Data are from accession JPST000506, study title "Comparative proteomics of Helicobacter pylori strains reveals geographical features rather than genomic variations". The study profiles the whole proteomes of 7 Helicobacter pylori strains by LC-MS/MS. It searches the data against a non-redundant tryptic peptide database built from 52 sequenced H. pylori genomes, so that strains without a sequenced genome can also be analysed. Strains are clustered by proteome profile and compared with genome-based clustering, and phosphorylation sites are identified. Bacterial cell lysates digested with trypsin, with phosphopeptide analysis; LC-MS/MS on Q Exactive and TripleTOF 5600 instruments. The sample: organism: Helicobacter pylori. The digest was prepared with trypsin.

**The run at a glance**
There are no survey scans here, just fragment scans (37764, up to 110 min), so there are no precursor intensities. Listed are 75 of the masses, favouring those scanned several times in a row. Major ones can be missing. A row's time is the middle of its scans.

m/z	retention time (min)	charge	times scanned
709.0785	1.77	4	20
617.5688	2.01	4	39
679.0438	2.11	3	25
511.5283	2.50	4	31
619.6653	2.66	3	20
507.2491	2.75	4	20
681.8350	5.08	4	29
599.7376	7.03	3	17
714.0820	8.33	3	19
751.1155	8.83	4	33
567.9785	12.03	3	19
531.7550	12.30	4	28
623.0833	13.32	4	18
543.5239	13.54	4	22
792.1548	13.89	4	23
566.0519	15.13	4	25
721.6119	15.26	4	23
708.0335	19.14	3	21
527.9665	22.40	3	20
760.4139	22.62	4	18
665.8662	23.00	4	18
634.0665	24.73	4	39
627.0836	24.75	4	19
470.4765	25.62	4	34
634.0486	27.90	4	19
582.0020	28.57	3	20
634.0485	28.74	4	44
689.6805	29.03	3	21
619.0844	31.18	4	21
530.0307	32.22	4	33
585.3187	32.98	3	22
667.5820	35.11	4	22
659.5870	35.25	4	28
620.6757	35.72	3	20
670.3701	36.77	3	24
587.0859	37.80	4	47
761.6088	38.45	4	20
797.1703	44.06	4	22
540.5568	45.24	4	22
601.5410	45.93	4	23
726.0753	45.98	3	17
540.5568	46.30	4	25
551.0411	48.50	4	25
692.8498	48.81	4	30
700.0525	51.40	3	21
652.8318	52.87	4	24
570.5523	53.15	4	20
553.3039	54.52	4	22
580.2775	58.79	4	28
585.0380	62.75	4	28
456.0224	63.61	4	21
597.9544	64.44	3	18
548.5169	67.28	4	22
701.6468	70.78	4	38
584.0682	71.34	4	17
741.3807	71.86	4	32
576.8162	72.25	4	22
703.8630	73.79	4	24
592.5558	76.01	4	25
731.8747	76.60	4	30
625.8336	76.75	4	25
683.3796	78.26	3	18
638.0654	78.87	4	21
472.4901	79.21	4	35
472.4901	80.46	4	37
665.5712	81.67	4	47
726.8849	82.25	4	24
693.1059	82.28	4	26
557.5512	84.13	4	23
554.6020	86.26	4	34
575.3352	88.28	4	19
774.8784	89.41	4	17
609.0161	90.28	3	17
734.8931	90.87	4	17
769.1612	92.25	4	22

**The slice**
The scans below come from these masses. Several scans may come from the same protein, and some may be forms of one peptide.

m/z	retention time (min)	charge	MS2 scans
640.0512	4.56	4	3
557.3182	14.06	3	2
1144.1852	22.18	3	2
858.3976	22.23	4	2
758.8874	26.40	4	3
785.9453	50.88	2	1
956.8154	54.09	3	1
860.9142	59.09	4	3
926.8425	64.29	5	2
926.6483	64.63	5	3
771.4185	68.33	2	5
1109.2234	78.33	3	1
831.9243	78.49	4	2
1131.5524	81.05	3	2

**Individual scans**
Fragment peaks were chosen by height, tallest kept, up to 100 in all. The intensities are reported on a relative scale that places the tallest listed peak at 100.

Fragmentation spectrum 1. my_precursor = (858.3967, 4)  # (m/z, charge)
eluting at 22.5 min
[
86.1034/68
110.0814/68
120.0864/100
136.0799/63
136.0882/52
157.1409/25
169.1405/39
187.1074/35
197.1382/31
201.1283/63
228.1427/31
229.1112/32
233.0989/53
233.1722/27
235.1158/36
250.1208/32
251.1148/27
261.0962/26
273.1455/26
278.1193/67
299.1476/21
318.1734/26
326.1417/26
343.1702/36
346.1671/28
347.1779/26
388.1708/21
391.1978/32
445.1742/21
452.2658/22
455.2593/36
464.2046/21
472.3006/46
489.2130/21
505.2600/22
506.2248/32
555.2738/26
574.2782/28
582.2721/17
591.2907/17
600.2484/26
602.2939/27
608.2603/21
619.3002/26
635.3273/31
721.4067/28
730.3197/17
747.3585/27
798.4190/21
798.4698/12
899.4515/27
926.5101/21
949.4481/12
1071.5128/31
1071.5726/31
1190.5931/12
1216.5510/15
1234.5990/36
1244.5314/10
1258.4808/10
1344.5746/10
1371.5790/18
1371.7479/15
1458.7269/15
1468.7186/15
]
Peak labels: 318.1734 is y5++ | 798.4190 is y6+ +Y | 899.4515 is y7+ +T | 1234.5990 is y10+ +YTA | 1458.7269 is y12+ +SH | 1244.5314 is y20++ | 391.1978 is b3+ +YNI | 506.2248 is b4+ +D | 619.3002 is b5+ +I | 747.3585 is b6+ +Q | 136.0882 is y2-NH3++ | 455.2593 is y4-NH3+ | 602.2939 is b5-NH3+ | 730.3197 is b6-NH3+ | 250.1208 is a2+
Proposed peptide: YNIDIQPVFIDFNDDYSHYTATYYPSIR (fairly confident)
Protein: Lipid A biosynthesis lauroyl acyltransferase (EC547_04095, A0AB37UZC6)

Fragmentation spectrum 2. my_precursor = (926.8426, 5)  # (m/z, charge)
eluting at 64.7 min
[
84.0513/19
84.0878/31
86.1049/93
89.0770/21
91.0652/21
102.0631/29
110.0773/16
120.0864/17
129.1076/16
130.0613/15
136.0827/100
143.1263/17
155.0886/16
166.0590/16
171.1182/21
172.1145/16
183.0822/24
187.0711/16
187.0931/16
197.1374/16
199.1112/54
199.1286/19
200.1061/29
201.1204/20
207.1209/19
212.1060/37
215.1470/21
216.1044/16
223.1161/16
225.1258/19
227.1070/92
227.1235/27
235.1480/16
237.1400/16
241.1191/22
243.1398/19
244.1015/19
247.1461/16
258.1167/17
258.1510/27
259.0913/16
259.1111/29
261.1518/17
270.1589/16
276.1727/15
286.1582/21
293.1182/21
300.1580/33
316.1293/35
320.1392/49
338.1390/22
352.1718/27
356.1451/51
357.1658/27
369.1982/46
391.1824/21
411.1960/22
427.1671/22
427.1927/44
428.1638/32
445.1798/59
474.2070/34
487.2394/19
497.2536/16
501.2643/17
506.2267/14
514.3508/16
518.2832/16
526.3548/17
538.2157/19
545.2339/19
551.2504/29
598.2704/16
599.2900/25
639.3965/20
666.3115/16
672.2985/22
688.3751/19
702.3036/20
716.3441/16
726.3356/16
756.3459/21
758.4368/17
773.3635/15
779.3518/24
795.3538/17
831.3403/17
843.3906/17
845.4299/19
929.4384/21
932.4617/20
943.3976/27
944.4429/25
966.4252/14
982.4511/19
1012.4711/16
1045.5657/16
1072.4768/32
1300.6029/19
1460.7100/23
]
Peak labels: 688.3751 is y6+ | 1460.7100 is y12+ | 943.3976 is b8+
Proposed peptide: AQIGEWEEVVIAPEEAYGVYESSYLQEVPRDQFEGIELEK via the M+1 peak (tentative); else AQIGEWEEVVIAPEEAYGVYESSYLQ(deam)EVPRDQFEGIELEK (doubtful)
Either deamidation, or the instrument picked a heavier isotope.
Protein: Peptidyl-prolyl cis-trans isomerase (C2R92_00230, A0A293SEF7), if the peptide is right

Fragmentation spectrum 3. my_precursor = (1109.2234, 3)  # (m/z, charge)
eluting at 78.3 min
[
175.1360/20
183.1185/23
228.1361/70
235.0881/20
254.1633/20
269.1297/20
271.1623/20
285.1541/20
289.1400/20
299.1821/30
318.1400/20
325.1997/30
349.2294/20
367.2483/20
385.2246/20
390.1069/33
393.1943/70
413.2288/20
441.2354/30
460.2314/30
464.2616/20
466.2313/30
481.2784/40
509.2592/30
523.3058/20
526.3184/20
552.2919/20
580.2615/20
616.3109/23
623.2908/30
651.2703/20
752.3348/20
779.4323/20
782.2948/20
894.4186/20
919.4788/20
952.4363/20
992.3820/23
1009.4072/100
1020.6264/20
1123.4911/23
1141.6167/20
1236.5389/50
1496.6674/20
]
Peak labels: 393.1943 is y3+ +SMR | 782.2948 is y7+ | 1009.4072 is y10+ +GGL | 1236.5389 is y12+ +NI | 228.1361 is b2+ +IN | 992.3820 is y10-NH3+ | 285.1541 is int(NIG) | 390.1069 is int(C(cam)GGD)
Proposed peptide: INAIGGLN(deam)ALKPDGAFYLFINIGGLC(cam)GGDSMR (doubtful); else INAIGGLNALKPDGAFYLFINIGGLC(cam)GGDSMR via the M+1 peak (doubtful)
Either deamidation, or the instrument picked a heavier isotope.
Protein: Aminotransferase (BB413_06135, A0A2A6XFW0), if the peptide is right

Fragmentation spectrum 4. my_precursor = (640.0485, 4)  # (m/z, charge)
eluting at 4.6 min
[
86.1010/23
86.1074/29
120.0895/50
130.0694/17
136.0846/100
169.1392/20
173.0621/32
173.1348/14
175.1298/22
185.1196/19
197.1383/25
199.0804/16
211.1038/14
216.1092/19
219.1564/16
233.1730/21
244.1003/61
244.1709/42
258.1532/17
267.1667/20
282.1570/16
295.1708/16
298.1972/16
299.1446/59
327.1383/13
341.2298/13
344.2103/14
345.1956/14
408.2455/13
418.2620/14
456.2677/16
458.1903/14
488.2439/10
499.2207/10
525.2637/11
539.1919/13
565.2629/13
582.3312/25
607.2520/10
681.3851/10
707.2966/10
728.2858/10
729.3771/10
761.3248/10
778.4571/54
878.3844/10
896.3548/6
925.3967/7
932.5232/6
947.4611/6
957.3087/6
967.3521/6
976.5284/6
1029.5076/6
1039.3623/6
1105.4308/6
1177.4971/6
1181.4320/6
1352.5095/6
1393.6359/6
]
Peak labels: nothing assigned
Proposed peptide: unknown

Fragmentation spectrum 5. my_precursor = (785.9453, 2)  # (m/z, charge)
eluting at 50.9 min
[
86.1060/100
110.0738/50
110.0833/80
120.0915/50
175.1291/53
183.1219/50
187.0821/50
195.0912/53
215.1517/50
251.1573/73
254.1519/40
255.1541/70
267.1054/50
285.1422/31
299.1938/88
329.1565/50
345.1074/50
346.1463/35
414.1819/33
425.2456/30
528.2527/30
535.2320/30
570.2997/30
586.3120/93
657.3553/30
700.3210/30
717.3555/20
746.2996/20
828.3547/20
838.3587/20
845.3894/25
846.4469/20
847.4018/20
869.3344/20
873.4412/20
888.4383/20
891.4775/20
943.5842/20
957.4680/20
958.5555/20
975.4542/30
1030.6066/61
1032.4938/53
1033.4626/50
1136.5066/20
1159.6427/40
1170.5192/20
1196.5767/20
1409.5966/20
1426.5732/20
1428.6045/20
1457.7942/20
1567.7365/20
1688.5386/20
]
Peak labels: 943.5842 is y8+ | 1030.6066 is y9+ +S | 1159.6427 is y10+ +E | 1457.7942 is y13+ +NAI
Proposed peptide: LNAIESLLLQGFPR (fairly confident)
Protein: Cytosine-specific methyltransferase (HPKE_12830, A0A7G1HNX1)

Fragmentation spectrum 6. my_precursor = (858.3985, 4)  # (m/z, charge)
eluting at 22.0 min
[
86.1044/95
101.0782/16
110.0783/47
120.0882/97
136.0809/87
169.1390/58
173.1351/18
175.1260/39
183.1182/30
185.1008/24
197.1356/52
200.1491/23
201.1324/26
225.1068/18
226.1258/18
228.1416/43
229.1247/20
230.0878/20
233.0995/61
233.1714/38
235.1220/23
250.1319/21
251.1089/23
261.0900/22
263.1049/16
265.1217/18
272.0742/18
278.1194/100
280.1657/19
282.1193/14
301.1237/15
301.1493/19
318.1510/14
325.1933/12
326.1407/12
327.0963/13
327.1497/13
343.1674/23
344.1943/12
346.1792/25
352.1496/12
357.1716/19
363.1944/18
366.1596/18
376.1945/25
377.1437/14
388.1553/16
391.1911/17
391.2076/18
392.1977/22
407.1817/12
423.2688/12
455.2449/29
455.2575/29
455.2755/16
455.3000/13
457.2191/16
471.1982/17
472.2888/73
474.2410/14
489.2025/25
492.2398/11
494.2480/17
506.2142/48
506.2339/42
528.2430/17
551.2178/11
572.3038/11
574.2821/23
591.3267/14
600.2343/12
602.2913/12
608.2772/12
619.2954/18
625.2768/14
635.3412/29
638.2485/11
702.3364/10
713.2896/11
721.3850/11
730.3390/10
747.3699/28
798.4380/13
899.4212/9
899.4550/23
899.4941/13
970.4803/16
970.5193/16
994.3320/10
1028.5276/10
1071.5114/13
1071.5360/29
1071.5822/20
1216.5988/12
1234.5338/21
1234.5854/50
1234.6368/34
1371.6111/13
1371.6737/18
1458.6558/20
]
The same precursor as scan 1. Recurring here: that scan's b3+, b4+, b5+, b6+, y7+ and y10+.
Peak labels: 472.2888 is y4+ | 635.3412 is y5+ +Y | 899.4550 is y7+ +TY | 970.4803 is y8+ +A | 1071.5360 is y9+ +T | 1234.5854 is y10+ +Y | 1371.6737 is y11+ +H | 391.1911 is b3+ +YNI | 506.2339 is b4+ +D | 619.2954 is b5+ +I | 747.3699 is b6+ +Q | 455.2575 is y4-NH3+ | 1216.5988 is y10-H2O+ | 261.0900 is b2-NH3+ | 489.2025 is b4-NH3+ | 602.2913 is b5-NH3+ | 730.3390 is b6-NH3+ | 363.1944 is a3+
Proposed peptide: YNIDIQPVFIDFNDDYSHYTATYYPSIR (fairly confident)
Protein: Lipid A biosynthesis lauroyl acyltransferase (EC547_04095, A0AB37UZC6)

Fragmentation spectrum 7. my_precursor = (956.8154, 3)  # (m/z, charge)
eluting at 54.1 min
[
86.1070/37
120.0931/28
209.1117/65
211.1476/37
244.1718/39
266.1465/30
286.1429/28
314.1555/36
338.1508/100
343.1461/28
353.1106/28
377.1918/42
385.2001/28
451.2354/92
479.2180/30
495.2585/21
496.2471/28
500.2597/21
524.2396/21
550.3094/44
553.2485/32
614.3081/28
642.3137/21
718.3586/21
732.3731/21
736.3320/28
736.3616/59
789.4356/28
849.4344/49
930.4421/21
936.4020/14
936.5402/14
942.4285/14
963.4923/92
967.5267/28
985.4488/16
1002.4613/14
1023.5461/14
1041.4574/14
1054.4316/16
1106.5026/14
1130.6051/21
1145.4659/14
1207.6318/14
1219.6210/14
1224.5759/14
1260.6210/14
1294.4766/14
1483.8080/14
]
Peak labels: 967.5267 is y8+ | 1130.6051 is y9+ +Y | 338.1508 is b3+ +AHE | 451.2354 is b4+ +L | 736.3616 is b7+ +VGE | 849.4344 is b8+ +I | 963.4923 is b9+ +N | 1260.6210 is y10-NH3+ | 718.3586 is b7-H2O+ | 286.1429 is int(VGE)
Proposed peptide: AHELVGEINPLSPSFFYVNFYLSPK (tentative); else AHEIVGEINPLSPSFFYVNFYLSPK (tentative)
Leucine and isoleucine cannot be told apart here.
Protein: Phosphatidylserine decarboxylase proenzyme (psd, Q9ZJN0)

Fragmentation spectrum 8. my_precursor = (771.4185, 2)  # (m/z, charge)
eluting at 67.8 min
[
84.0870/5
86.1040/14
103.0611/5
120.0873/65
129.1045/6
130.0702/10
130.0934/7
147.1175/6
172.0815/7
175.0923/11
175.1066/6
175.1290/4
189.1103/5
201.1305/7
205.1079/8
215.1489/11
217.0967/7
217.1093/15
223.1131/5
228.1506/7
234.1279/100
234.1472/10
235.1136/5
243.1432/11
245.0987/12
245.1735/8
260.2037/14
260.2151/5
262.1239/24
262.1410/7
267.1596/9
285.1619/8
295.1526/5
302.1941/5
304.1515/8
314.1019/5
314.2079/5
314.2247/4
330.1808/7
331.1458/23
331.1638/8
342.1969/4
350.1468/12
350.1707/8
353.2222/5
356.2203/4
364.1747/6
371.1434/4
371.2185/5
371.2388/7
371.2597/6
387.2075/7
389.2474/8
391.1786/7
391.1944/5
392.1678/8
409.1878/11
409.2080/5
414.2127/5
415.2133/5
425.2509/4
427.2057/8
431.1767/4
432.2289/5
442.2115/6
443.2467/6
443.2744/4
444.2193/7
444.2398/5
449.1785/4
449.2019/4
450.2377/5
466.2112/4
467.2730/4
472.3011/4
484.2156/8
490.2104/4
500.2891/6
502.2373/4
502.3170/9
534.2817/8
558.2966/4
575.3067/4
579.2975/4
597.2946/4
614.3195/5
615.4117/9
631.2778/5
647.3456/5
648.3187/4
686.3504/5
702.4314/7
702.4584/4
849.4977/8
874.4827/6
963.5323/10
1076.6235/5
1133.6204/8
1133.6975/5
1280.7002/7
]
Peak labels: 502.3170 is y4+ | 615.4117 is y5+ +L | 702.4314 is y6+ +S | 849.4977 is y7+ +F | 425.2509 is y7++ | 963.5323 is y8+ +N | 1076.6235 is y9+ +L | 1280.7002 is y11+ +FG | 409.1878 is b3+ +NFF | 466.2112 is b4+ +G | 579.2975 is b5+ +L | 371.2185 is y3-H2O+ | 391.1786 is b3-H2O+ | 392.1678 is b3-NH3+ | 449.1785 is b4-NH3+ | 234.1279 is a2+ | 443.2467 is int(SLLE)
Proposed peptide: NFFGLNFSLLEIK (confident)
Protein: Alanine--tRNA ligase (alaS, Q9ZJY5)

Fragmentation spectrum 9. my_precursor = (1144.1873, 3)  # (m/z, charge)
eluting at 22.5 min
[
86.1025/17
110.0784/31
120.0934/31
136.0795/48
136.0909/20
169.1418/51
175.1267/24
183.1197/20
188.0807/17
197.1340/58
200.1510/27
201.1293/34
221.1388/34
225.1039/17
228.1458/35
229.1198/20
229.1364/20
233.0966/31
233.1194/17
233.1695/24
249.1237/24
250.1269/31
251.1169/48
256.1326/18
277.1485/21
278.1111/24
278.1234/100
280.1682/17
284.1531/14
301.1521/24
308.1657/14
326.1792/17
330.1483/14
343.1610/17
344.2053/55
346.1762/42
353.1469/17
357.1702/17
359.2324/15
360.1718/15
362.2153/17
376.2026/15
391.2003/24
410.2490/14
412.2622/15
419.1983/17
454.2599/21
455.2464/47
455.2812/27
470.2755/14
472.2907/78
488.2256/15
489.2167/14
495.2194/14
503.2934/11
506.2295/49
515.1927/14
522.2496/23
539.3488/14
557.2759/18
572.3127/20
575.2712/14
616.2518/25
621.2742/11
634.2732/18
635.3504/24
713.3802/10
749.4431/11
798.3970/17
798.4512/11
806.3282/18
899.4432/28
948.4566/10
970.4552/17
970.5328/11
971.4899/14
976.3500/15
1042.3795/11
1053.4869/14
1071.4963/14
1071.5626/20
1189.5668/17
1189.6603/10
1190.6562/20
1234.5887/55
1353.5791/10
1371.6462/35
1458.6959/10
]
The same neutral mass as scan 1, in a different charge state and at about the same time. Recurring here: scan 1's b3+, b4+, y10+ and y12+.
Peak labels: 472.2907 is y4+ | 635.3504 is y5+ +Y | 1071.5626 is y9+ | 1234.5887 is y10+ +Y | 1371.6462 is y11+ +H | 1458.6959 is y12+ +S | 278.1111 is b2+ +YN | 391.2003 is b3+ +I | 506.2295 is b4+ +D | 136.0909 is y2-NH3++
Proposed peptide: YNIDIQPVFIDFNDDYSHYTATYYPSIR (fairly confident)
Protein: Lipid A biosynthesis lauroyl acyltransferase (EC547_04095, A0AB37UZC6)

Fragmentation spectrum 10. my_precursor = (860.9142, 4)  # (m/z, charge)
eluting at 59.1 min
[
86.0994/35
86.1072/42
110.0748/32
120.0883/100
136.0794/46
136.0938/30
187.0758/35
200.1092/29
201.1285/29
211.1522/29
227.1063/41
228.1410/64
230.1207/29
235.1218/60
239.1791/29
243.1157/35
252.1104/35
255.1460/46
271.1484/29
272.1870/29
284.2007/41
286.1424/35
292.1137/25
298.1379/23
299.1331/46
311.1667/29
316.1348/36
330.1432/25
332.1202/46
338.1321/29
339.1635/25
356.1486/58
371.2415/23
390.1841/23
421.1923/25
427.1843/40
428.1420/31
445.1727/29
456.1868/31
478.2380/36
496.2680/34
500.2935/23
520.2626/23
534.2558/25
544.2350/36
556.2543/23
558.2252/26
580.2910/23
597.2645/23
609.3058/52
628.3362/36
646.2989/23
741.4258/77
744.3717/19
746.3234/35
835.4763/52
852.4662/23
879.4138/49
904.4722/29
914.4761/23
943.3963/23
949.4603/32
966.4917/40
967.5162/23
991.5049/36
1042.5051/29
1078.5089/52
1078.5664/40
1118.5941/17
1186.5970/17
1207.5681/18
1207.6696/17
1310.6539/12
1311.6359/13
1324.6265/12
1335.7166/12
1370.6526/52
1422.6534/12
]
Peak labels: 371.2415 is y3+ +VPR | 628.3362 is y5+ +QE | 741.4258 is y6+ +L | 904.4722 is y7+ +Y | 991.5049 is y8+ +S | 496.2680 is y8++ | 1078.5664 is y9+ +S | 1370.6526 is y11+ +YE | 255.1460 is y2-NH3+
Proposed peptide: AQIGEWEEVVIAPEEAYGVYESSYLQEVPR (tentative)
Protein: Peptidyl-prolyl cis-trans isomerase (C2R92_00230, A0A293SEF7), if the peptide is right

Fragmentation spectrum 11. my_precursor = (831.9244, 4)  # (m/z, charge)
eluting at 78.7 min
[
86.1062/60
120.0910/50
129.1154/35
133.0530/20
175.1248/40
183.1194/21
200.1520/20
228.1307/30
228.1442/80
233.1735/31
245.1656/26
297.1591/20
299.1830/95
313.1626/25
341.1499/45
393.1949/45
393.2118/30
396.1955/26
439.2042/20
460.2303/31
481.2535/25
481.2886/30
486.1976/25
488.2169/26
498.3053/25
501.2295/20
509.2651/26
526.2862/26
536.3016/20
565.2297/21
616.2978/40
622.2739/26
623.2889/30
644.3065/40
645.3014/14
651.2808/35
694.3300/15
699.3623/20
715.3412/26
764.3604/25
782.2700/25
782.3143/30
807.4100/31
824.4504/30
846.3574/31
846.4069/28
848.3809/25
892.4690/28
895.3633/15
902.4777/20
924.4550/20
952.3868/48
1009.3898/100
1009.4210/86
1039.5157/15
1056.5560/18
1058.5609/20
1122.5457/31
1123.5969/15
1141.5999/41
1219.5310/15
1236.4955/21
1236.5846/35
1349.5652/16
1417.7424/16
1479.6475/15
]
Peak labels: 565.2297 is y5+ | 782.2700 is y7+ +C(cam)G | 895.3633 is y8+ +L | 952.3868 is y9+ +G | 1009.4210 is y10+ +G | 228.1307 is b2+ +IN | 526.2862 is b6+ | 824.4504 is b9+ +LNA | 1479.6475 is y14-NH3+ | 509.2651 is b6-NH3+ | 807.4100 is b9-NH3+
Proposed peptide: INAIGGLNALKPDGAFYLFINIGGLC(cam)GGDSMR (tentative)
Protein: Aminotransferase (BB413_06135, A0A2A6XFW0), if the peptide is right

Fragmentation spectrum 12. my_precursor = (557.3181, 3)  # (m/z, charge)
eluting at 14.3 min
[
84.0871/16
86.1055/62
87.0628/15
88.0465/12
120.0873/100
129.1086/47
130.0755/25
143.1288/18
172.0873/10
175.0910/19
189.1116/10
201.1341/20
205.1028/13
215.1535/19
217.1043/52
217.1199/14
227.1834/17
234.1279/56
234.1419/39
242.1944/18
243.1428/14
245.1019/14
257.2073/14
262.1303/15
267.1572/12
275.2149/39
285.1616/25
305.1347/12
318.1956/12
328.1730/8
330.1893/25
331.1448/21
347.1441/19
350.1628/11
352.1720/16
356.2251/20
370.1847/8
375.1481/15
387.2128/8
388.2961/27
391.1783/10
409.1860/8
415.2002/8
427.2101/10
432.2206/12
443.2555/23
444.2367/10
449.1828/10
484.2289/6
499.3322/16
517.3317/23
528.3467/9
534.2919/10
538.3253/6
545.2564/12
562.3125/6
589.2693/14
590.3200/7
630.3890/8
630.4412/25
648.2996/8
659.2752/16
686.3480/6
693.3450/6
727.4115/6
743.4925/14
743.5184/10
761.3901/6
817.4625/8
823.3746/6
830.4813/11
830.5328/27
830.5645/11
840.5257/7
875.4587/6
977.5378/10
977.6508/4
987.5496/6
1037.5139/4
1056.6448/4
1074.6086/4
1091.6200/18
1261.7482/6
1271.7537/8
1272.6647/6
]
Peak labels: 388.2961 is y3+ +IKK | 517.3317 is y4+ +E | 743.4925 is y6+ +LL | 830.5328 is y7+ +S | 1261.7482 is y11+ | 409.1860 is b3+ +NFF | 693.3450 is b6+ +GLN | 1074.6086 is y9-NH3+ | 391.1783 is b3-H2O+ | 449.1828 is b4-NH3+ | 823.3746 is b7-NH3+ | 234.1279 is a2+
Proposed peptide: NFFGLNFSLLEIKK (fairly confident)
Protein: Alanine--tRNA ligase (alaS, Q9ZJY5)

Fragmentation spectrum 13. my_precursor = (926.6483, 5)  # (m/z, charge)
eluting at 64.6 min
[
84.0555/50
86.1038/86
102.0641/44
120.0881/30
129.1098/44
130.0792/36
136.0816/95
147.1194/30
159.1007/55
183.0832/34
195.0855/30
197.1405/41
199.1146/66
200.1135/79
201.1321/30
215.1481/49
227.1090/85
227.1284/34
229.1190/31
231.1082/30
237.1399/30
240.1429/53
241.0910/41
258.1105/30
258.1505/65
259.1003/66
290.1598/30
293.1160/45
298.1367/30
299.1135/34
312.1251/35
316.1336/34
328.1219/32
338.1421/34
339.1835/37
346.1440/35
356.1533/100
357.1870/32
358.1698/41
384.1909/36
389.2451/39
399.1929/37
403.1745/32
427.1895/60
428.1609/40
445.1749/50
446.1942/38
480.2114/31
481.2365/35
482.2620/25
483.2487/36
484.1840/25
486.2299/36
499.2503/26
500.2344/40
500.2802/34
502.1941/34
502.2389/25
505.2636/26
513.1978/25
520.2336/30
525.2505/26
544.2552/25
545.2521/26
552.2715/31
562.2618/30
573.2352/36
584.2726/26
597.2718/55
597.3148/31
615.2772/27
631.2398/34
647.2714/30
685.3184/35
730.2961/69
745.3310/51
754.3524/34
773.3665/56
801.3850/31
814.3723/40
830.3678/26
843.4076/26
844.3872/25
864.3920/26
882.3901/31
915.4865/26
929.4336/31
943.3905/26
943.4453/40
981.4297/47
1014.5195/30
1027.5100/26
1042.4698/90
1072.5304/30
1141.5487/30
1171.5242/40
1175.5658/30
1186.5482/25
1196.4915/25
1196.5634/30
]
Peak labels: 389.2451 is y3+ +LEK | 1196.5634 is y31+++ | 499.2503 is b5+ | 685.3184 is b6+ +W | 814.3723 is b7+ +E | 1042.4698 is b9+ +EV | 1141.5487 is b10+ +V | 500.2802 is y4-H2O+ | 481.2365 is b5-H2O+
Proposed peptide: AQIGEWEEVVIAPEEAYGVYESSYLQEVPRDQFEGIELEK (tentative)
Protein: Peptidyl-prolyl cis-trans isomerase (C2R92_00230, A0A293SEF7), if the peptide is right

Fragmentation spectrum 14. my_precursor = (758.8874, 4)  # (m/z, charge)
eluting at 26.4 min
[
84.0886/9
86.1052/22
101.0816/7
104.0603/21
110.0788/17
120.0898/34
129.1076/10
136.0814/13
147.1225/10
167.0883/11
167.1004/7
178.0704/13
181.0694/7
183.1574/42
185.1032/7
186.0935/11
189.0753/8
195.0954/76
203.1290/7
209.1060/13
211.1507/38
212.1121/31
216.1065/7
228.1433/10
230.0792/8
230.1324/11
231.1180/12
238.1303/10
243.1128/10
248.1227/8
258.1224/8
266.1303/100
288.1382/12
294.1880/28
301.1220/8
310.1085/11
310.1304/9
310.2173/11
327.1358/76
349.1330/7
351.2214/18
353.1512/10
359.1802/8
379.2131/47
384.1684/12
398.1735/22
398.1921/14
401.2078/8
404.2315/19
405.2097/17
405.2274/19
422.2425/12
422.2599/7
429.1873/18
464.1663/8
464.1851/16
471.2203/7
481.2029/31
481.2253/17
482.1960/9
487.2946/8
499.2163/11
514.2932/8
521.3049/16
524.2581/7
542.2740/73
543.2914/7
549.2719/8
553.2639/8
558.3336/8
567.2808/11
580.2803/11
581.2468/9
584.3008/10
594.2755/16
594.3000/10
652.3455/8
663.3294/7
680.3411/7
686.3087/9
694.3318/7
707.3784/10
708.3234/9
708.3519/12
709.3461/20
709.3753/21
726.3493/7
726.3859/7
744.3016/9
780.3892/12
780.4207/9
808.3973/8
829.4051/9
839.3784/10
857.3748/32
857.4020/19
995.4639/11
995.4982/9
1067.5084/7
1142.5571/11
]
Peak labels: 422.2425 is y3+ +QFK | 521.3049 is y4+ +V | 652.3455 is y5+ +M | 709.3753 is y6+ +G | 780.4207 is y7+ +A | 995.4982 is y9+ +TN | 1142.5571 is y10+ +F | 379.2131 is b4+ | 542.2740 is b5+ +Y | 726.3493 is b7+ +PS | 857.4020 is b8+ +M | 404.2315 is y3-H2O+ | 405.2097 is y3-NH3+ | 726.3859 is y13-H2O++ | 524.2581 is b5-H2O+ | 708.3519 is b7-H2O+ | 839.3784 is b8-H2O+ | 680.3411 is b13-H2O++ | 238.1303 is a3+ | 829.4051 is a8+
Proposed peptide: GHAIYPSMPLVPNDATLLFTNAGMVQFK (fairly confident)
Protein: a variant or close relative of Alanine--tRNA ligase (alaS, Q9ZJY5)

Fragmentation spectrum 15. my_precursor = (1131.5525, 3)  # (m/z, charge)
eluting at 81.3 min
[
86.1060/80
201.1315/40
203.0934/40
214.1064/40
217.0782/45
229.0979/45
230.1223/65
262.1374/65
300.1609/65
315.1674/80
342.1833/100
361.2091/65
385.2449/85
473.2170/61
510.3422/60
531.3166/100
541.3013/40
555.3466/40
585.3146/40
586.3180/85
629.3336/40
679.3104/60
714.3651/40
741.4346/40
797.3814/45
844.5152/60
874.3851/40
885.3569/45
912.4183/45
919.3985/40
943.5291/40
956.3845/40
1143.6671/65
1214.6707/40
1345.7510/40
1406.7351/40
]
Peak labels: 262.1374 is y2+ +DK | 361.2091 is y3+ +V | 531.3166 is y5+ +GL | 943.5291 is y9+ | 1143.6671 is y11+ +SI | 1345.7510 is y13+ +MA | 473.2170 is b4+ | 714.3651 is b6+ +LQ | 912.4183 is b8-NH3+ | 315.1674 is int(SNI)
Proposed peptide: LMNNLQSQC(cam)TSNINSITQMASIVALEGLVDK (fairly confident)
Protein: Aminotransferase (BB413_06135, A0A2A6XFW0)

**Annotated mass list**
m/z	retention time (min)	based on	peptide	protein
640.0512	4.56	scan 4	not assigned	-
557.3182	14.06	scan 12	NFFGLNFSLLEIKK	alaS
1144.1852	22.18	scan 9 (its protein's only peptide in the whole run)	YNIDIQPVFIDFNDDYSHYTATYYPSIR	Lipid A biosynthesis lauroyl acyltransferase (A0AB37UZC6) (rests on one peptide)
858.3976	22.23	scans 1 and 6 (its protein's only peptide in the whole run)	YNIDIQPVFIDFNDDYSHYTATYYPSIR	Lipid A biosynthesis lauroyl acyltransferase (A0AB37UZC6) (rests on one peptide)
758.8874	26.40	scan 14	GHAIYPSMPLVPNDATLLFTNAGMVQFK	a variant or close relative of alaS
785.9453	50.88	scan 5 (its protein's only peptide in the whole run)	LNAIESLLLQGFPR	Cytosine-specific methyltransferase (A0A7G1HNX1) (rests on one peptide)
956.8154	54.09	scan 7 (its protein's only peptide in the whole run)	AHELVGEINPLSPSFFYVNFYLSPK (I or L uncertain)	psd (rests on one peptide)
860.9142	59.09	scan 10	AQIGEWEEVVIAPEEAYGVYESSYLQEVPR (uncertain)	Peptidyl-prolyl cis-trans isomerase (A0A293SEF7), if the peptide is right
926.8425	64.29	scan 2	AQIGEWEEVVIAPEEAYGVYESSYLQEVPRDQFEGIELEK via the M+1 peak (only a guess)	Peptidyl-prolyl cis-trans isomerase (A0A293SEF7), if the peptide is right
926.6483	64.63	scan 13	AQIGEWEEVVIAPEEAYGVYESSYLQEVPRDQFEGIELEK (uncertain)	Peptidyl-prolyl cis-trans isomerase (A0A293SEF7), if the peptide is right
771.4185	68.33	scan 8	NFFGLNFSLLEIK	alaS
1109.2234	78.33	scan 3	INAIGGLN(deam)ALKPDGAFYLFINIGGLC(cam)GGDSMR (only a guess)	Aminotransferase (A0A2A6XFW0), if the peptide is right
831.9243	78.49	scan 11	INAIGGLNALKPDGAFYLFINIGGLC(cam)GGDSMR (uncertain)	Aminotransferase (A0A2A6XFW0), if the peptide is right
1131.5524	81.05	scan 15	LMNNLQSQC(cam)TSNINSITQMASIVALEGLVDK	Aminotransferase (A0A2A6XFW0)

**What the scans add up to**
- Scans 8, 12 and 14: 3 peptides of Alanine--tRNA ligase (alaS, Q9ZJY5) or of its close relatives.